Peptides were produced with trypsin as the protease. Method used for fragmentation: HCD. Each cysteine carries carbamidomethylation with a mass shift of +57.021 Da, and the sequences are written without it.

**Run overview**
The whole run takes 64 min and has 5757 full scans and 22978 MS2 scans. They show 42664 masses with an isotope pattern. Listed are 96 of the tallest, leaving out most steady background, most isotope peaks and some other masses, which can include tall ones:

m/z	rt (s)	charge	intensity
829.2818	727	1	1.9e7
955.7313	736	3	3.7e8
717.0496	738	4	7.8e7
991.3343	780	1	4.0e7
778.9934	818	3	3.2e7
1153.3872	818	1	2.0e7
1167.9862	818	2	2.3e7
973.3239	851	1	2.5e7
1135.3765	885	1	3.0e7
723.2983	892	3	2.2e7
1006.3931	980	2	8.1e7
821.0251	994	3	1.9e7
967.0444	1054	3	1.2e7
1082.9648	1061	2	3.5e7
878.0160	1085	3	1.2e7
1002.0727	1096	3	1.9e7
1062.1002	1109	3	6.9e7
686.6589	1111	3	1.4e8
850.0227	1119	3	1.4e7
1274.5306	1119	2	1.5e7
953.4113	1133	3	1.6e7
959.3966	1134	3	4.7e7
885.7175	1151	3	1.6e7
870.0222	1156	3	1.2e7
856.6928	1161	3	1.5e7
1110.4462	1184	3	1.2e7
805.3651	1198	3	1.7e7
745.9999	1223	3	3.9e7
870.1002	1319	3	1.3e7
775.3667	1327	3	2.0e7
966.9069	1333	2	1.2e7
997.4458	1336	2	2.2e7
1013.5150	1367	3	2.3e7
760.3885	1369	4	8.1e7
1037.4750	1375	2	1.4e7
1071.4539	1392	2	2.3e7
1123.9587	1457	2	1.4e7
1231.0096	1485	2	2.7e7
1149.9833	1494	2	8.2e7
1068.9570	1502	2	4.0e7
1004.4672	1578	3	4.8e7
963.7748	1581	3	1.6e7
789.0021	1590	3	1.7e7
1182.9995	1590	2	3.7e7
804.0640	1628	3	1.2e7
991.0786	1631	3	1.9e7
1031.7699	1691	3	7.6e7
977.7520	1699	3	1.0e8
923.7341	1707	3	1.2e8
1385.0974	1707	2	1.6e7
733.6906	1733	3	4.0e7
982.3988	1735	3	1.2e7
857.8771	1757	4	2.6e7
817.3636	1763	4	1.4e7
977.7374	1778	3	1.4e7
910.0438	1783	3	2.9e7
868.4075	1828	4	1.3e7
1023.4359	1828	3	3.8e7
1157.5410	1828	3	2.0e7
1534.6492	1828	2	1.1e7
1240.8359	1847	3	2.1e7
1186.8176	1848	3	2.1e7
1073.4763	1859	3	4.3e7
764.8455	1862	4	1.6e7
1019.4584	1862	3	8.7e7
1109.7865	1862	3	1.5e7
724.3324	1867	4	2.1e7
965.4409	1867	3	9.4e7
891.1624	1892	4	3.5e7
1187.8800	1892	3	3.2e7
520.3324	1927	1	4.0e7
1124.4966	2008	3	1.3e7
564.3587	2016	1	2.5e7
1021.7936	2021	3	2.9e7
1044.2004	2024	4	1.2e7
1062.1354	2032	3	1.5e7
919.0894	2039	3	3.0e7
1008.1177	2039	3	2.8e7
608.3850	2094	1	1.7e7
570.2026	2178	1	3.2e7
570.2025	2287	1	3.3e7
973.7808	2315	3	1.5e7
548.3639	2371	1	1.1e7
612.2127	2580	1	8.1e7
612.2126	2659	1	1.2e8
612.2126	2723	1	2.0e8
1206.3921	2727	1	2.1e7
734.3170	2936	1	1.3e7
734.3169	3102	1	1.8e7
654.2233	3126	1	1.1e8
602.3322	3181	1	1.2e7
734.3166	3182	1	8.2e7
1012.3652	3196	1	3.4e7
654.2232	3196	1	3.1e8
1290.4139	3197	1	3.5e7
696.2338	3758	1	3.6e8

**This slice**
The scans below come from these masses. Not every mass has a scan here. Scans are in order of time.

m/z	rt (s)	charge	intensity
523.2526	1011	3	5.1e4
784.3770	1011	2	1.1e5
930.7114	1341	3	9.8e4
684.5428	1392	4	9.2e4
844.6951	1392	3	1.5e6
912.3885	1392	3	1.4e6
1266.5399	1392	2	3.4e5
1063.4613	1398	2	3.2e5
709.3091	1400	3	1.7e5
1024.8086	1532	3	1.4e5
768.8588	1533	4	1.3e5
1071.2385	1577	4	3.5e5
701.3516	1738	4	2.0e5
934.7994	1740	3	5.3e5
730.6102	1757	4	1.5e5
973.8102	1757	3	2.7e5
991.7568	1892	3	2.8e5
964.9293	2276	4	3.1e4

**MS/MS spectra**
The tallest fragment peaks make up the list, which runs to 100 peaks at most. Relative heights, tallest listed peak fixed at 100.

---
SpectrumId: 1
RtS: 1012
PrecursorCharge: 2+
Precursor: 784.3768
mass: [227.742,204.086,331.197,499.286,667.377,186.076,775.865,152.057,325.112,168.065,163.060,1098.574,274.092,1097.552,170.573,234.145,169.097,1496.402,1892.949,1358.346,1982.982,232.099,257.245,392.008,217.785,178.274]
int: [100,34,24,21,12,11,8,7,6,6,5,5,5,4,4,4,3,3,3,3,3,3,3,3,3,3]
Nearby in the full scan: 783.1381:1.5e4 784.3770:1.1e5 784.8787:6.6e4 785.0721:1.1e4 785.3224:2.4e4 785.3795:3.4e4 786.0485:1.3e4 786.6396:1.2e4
Identified fragments: y2 +SK at 234.15 | y3 +P at 331.20 | y5 +PA at 499.29 | y7 +PA at 667.38 | y11 at 1097.55 | precursor-NH3 2+ at 775.87
ID: GANNNNTTNPAPAPSK
Conf.: very likely, 90%

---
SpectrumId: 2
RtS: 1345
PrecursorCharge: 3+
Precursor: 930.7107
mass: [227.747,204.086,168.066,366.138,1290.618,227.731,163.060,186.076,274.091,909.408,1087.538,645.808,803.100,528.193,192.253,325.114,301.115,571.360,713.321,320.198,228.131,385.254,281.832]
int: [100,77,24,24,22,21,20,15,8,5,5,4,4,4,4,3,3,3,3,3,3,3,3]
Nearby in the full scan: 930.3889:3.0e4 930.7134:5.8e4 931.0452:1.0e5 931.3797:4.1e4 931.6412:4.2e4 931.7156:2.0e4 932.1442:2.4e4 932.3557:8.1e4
Identified fragments: y3 +PLR at 385.25 | y5 +SV at 571.36 | b3 +DNA at 301.12 | oxonium HexNAc-2H2O at 168.07 | oxonium HexNAc-H2O at 186.08 | oxonium HexNAc at 204.09 | oxonium HexHexNAc at 366.14 | oxonium Hex2HexNAc at 528.19 | Y1 2+ at 645.81 | Y4 2+ at 909.41 | Y0 at 1087.54 | Y1 at 1290.62
ID: DN(+1702.58)ATDSVPLR
Conf.: very likely, 90%

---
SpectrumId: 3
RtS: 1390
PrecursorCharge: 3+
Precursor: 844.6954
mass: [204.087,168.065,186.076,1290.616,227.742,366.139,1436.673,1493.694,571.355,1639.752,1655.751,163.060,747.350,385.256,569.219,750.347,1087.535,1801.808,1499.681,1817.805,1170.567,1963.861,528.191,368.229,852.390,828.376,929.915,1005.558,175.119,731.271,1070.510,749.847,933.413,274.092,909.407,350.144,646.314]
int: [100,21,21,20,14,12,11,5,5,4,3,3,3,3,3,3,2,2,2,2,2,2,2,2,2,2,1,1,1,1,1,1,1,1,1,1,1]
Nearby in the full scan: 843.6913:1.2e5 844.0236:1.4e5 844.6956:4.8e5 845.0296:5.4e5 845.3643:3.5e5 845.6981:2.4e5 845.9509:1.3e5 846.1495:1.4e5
Identified fragments: y1 +R at 175.12 | y3 +PL at 385.26 | y5 +SV at 571.36 | y3-NH3 at 368.23 | oxonium HexNAc-2H2O at 168.07 | oxonium HexNAc-H2O at 186.08 | oxonium HexNAc at 204.09 | oxonium HexHexNAc at 366.14 | oxonium Hex2HexNAc at 528.19 | Y2 2+ at 747.35 | Y3 2+ at 828.38 | Y4 2+ at 909.41 | Y0 at 1087.54 | Y1 at 1290.62 | Y1+Fuc at 1436.67 | Y2 at 1493.69 | Y2+Fuc at 1639.75 | Y3 at 1655.75 | Y4 at 1817.81
ID: DN(+1444.53)ATDSVPLR
Conf.: very likely, 90%

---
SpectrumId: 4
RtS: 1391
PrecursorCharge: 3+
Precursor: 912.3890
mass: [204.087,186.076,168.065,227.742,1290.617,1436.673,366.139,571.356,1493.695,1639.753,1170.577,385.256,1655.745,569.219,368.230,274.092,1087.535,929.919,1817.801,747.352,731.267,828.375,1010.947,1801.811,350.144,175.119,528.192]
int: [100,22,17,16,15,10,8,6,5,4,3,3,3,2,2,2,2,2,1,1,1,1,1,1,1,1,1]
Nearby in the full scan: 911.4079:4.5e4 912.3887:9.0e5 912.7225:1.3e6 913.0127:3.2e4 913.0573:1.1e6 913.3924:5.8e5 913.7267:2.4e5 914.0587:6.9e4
Identified fragments: y1 +R at 175.12 | y3 +PL at 385.26 | y5 +SV at 571.36 | y3-NH3 at 368.23 | oxonium HexNAc-2H2O at 168.07 | oxonium HexNAc-H2O at 186.08 | oxonium HexNAc at 204.09 | oxonium HexHexNAc at 366.14 | oxonium Hex2HexNAc at 528.19 | Y2 2+ at 747.35 | Y3 2+ at 828.38 | Y0 at 1087.54 | Y1 at 1290.62 | Y1+Fuc at 1436.67 | Y2 at 1493.70 | Y2+Fuc at 1639.75 | Y3 at 1655.75 | Y4 at 1817.80
ID: DN(+1647.61)ATDSVPLR
Conf.: very likely, 90%

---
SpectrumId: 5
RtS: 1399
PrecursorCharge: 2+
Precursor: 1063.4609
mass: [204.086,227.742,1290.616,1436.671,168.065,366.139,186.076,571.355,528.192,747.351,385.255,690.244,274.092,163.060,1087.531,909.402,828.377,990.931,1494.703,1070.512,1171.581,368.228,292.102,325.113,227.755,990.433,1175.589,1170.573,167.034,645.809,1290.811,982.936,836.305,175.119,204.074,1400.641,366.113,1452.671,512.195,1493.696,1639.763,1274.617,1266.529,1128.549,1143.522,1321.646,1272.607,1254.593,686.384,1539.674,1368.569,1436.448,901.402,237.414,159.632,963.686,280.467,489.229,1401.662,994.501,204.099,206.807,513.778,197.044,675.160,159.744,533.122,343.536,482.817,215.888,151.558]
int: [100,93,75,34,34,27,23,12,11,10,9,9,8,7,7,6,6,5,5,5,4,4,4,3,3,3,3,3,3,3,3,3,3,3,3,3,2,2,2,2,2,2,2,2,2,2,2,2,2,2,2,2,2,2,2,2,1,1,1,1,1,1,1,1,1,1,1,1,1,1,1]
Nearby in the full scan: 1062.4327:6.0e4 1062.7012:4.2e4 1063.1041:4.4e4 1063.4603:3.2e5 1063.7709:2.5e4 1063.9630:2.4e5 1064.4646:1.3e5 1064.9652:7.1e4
Identified fragments: y1 +R at 175.12 | y3 +PL at 385.26 | y5 +SV at 571.36 | y6 +D at 686.38 | y3-NH3 at 368.23 | oxonium HexNAc-2H2O at 168.07 | oxonium HexNAc-H2O at 186.08 | oxonium HexNAc at 204.09 | oxonium HexHexNAc at 366.14 | oxonium HexHexNAcFuc at 512.20 | oxonium Hex2HexNAc at 528.19 | Y1 2+ at 645.81 | Y2 2+ at 747.35 | Y3 2+ at 828.38 | Y4 2+ at 909.40 | Y5 2+ at 990.43 | Y0 at 1087.53 | Y1 at 1290.62 | Y1+Fuc at 1436.67 | Y2 at 1493.70 | Y2+Fuc at 1639.76 | Y5 2+ isotope at 990.93
ID: DNATDSVPLR with an N-glycan of about 1038 Da, composition not settled
Conf.: very likely, 90%

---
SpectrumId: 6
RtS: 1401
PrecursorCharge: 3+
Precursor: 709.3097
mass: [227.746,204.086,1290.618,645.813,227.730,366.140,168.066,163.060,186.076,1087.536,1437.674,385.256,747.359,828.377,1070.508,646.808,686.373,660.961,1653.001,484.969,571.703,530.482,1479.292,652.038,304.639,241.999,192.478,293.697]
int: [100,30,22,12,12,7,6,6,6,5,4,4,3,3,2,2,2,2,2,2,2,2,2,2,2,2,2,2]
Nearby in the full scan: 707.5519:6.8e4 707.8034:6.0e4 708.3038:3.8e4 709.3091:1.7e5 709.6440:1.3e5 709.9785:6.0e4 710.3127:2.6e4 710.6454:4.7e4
Identified fragments: y3 +PLR at 385.26 | y6 +DSV at 686.37 | oxonium HexNAc-2H2O at 168.07 | oxonium HexNAc-H2O at 186.08 | oxonium HexNAc at 204.09 | oxonium HexHexNAc at 366.14 | Y1 2+ at 645.81 | Y2 2+ at 747.36 | Y3 2+ at 828.38 | Y0 at 1087.54 | Y1 at 1290.62
ID: DNATDSVPLR, glycosylated (about 1038 Da of glycan, composition uncertain)
Conf.: very likely, 90%

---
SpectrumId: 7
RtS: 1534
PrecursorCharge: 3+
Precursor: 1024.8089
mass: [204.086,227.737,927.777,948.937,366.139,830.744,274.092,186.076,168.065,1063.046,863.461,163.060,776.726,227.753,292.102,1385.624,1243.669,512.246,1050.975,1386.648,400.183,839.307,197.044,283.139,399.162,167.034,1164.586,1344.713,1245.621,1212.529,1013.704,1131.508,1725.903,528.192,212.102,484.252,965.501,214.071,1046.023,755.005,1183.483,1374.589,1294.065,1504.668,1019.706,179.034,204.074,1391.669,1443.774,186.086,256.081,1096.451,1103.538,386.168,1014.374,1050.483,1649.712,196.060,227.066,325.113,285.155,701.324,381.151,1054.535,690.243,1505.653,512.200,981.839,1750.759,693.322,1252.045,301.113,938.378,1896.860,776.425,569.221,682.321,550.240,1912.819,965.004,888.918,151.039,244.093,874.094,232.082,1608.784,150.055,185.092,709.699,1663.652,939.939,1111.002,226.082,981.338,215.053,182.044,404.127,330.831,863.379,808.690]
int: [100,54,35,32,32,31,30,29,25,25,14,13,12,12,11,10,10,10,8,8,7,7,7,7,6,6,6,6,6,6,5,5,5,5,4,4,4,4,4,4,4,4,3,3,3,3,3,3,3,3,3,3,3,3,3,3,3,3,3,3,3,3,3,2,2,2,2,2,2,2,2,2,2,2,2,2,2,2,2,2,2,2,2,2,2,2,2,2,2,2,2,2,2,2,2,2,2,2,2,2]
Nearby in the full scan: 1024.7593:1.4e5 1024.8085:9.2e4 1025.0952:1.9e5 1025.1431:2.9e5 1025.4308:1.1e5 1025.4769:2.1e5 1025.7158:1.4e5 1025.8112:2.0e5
Identified fragments: none
ID: no peptide assigned

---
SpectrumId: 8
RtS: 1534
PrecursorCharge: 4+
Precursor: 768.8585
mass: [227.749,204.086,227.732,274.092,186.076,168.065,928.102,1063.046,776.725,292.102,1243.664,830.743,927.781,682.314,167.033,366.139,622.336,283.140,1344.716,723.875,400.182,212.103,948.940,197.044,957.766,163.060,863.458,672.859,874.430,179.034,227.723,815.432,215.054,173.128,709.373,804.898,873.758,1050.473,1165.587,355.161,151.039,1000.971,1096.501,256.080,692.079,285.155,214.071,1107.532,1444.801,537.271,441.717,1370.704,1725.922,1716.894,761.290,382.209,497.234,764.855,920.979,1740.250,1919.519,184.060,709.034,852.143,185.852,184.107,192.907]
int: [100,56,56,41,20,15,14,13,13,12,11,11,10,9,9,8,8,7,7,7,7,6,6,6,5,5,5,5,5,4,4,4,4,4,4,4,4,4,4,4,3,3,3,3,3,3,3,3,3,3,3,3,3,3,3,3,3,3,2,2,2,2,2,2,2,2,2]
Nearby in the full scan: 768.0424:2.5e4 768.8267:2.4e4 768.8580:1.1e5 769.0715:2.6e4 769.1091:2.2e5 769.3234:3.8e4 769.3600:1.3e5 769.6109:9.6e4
Identified fragments: none
ID: no confident match

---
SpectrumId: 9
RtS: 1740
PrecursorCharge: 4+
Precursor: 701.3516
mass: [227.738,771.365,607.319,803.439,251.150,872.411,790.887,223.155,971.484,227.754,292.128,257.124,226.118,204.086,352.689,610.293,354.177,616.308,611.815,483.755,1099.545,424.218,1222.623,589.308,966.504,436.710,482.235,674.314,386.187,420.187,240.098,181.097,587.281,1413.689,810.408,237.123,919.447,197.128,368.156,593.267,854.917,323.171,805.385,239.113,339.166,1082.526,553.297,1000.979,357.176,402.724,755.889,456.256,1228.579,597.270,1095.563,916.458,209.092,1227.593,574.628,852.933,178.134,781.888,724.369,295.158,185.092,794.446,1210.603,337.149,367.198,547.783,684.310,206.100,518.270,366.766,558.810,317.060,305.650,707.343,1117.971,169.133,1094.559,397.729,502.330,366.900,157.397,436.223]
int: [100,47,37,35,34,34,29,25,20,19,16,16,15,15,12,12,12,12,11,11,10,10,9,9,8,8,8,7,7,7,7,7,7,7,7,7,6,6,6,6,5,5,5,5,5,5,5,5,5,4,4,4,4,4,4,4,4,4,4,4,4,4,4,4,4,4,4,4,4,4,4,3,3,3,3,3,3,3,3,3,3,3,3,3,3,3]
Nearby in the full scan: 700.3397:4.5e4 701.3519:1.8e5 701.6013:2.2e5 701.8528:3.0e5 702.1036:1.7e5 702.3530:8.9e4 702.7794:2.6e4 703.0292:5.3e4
Identified fragments: y3 +GYK at 367.20 | y4 +G at 424.22 | y5 +Y at 587.28 | y6 +S at 674.31 | y7 +P at 771.37 | y7 2+ at 386.19 | y8 +T at 872.41 | y8 2+ at 436.71 | y9 +V at 971.48 | y10 +Q at 1099.55 | y11 +Q at 1227.59 | y14 2+ +PQQ at 790.89 | y15 2+ +Q at 854.92 | b2 +HI at 251.15 | b6 at 607.32 | b7 2+ +P at 352.69 | b8 +V at 803.44 | b9 +Y at 966.50 | b9 2+ at 483.76 | b10 +Q at 1094.56 | b10 2+ at 547.78 | b11 +Q at 1222.62 | b11 2+ at 611.82 | b13 2+ +PQ at 724.37 | b16 2+ +QQQ at 916.46 | y14-H2O 2+ at 781.89 | b5-H2O at 518.27 | b6-H2O at 589.31 | b6-H2O 2+ at 295.16 | a2 at 223.16 | internal PV-CO at 169.13 | internal PS at 185.09 | internal PV at 197.13 | internal QP at 226.12 | internal QQ at 257.12 | internal YQ at 292.13 | internal QQP at 354.18 | internal PTSA at 357.18 | internal YQQ at 420.19 | internal QQPQ at 482.24 | internal PTSAPV at 553.30 | internal PQQQQ at 610.29 | internal PVYQQ at 616.31 | b10 isotope at 1095.56
ID: HIPTSAPVYQQPQQQQVTPSYGGYK
Conf.: near certain, 99%

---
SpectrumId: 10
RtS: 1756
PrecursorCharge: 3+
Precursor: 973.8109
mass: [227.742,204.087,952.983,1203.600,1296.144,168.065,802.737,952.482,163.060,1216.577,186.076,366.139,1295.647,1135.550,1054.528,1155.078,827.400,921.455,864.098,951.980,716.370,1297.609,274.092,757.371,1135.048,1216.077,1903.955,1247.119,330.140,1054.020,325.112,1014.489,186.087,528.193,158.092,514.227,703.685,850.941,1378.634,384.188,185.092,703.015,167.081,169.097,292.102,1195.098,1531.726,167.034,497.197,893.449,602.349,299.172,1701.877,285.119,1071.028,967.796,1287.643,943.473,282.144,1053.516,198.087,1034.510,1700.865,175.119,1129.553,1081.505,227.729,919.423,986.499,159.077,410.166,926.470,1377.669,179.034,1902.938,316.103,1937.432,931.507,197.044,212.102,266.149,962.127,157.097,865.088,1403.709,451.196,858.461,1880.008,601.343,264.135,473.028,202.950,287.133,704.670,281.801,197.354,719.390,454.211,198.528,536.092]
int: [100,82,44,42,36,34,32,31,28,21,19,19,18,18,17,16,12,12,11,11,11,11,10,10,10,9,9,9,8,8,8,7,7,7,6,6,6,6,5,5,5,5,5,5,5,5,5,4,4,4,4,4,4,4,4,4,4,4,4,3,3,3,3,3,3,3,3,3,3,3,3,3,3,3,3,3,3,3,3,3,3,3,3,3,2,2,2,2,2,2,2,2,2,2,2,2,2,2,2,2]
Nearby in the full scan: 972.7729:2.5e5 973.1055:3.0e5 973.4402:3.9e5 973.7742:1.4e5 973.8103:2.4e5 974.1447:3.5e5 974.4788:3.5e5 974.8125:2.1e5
Identified fragments: y1 +R at 175.12 | y9 at 827.40 | y10 +V at 926.47 | y14 at 1377.67 | y16 +PG at 1531.73 | y19 2+ +GPR at 921.46 | y21 2+ +GE at 1014.49 | y22 2+ +L at 1071.03 | y24 2+ +PA at 1155.08 | y25 2+ +P at 1203.60 | y26 2+ +S at 1247.12 | y27 2+ +P at 1295.65 | b2 +AS at 159.08 | b4 +GN at 330.14 | b6 +PS at 514.23 | b13 at 1135.55 | y1-NH3 at 158.09 | y2-NH3 at 287.13 | y3-NH3 at 384.19 | y16-H2O 2+ at 757.37 | y25-NH3 2+ at 1195.10 | b3-H2O at 198.09 | b5-NH3 at 410.17 | b6-NH3 at 497.20 | b27-NH3 2+ at 1216.08 | precursor-H2O 3+ at 967.80 | internal GGA at 186.09 | internal PSP-H2O at 264.14 | internal PPA at 266.15 | internal PSP at 282.14 | internal PPCV at 454.21 | b27-NH3 2+ isotope at 1216.58 | y27 2+ isotope at 1296.14
ID: ASGNPSPPALGEGPRPGPPPCVPSGGGAPER
Conf.: very likely, 90%

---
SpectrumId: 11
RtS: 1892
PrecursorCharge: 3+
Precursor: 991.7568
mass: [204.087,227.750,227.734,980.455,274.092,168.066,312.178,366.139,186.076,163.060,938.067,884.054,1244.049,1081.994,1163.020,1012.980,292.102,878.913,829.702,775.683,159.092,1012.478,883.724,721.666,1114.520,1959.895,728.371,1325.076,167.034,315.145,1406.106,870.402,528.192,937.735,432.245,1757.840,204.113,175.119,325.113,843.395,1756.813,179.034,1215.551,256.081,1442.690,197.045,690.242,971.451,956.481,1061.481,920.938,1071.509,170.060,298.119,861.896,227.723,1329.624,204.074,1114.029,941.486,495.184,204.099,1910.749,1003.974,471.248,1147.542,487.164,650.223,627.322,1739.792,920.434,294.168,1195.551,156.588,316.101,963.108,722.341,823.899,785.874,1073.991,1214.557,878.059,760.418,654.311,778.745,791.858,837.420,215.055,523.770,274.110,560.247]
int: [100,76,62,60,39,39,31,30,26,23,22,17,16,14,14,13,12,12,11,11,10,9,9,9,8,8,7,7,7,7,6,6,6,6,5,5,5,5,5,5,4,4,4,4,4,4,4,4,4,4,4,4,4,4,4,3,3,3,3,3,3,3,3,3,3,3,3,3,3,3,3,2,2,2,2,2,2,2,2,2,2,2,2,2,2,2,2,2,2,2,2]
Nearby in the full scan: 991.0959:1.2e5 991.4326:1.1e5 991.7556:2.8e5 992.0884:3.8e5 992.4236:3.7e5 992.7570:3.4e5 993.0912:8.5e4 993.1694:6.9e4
Identified fragments: y1 +R at 175.12 | y2 +H at 312.18 | y5 +SLD at 627.32 | y6 +T at 728.37 | y7 +D at 843.40 | y8 +I at 956.48 | y9 +D at 1071.51 | y11 +GS at 1215.55 | y13 +LN at 1442.69 | y14 2+ +Q at 785.87 | b2 +WQ at 315.15 | b14 2+ at 791.86 | y2-H2O at 294.17 | b2-NH3 at 298.12 | oxonium HexNAc-2H2O at 168.07 | oxonium HexNAc-H2O at 186.08 | oxonium HexNAc at 204.09 | oxonium HexHexNAc at 366.14 | oxonium Hex2HexNAc at 528.19 | Y2 3+ at 721.67 | Y3 3+ at 775.68 | Y4 3+ at 829.70 | Y0 2+ at 878.91 | Y5 3+ at 883.72 | Y1 2+ at 980.46 | Y2 2+ at 1081.99 | Y3 2+ at 1163.02 | Y4 2+ at 1244.05 | Y5 2+ at 1325.08 | Y0 at 1756.81 | Y1 at 1959.90 | imm. W at 159.09 | Y5 3+ isotope at 884.05
ID: WQLNGSDIDTSLDHR plus an N-glycan near 1216 Da; its composition is open
Conf.: very likely, 90%

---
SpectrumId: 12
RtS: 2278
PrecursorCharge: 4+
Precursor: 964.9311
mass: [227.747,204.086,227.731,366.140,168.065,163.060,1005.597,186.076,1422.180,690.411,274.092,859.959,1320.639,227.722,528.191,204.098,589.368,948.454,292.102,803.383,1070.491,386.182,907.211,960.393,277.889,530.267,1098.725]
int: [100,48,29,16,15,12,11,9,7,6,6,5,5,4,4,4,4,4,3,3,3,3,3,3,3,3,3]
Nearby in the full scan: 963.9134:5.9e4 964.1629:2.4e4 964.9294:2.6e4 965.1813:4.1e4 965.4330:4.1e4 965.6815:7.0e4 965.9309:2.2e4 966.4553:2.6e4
Identified fragments: none
ID: unassigned

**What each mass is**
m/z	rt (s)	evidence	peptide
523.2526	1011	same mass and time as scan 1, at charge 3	GANNNNTTNPAPAPSK
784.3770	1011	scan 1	GANNNNTTNPAPAPSK
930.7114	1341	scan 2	DN(+1702.58)ATDSVPLR
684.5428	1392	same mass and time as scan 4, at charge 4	DN(+1647.61)ATDSVPLR
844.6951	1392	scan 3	DN(+1444.53)ATDSVPLR
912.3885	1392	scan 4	DN(+1647.61)ATDSVPLR
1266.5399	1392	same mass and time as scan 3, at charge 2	DN(+1444.53)ATDSVPLR
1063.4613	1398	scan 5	DNATDSVPLR with an N-glycan of about 1038 Da, composition not settled
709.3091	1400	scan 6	DNATDSVPLR with an N-glycan of about 1038 Da, composition not settled
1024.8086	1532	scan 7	unlabelled
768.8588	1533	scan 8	unlabelled
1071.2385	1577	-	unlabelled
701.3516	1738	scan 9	HIPTSAPVYQQPQQQQVTPSYGGYK
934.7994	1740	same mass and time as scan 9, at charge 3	HIPTSAPVYQQPQQQQVTPSYGGYK
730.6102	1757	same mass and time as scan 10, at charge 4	ASGNPSPPALGEGPRPGPPPCVPSGGGAPER
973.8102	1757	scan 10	ASGNPSPPALGEGPRPGPPPCVPSGGGAPER
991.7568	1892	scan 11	WQLNGSDIDTSLDHR, glycosylated (about 1216 Da of glycan, composition uncertain)
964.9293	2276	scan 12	unlabelled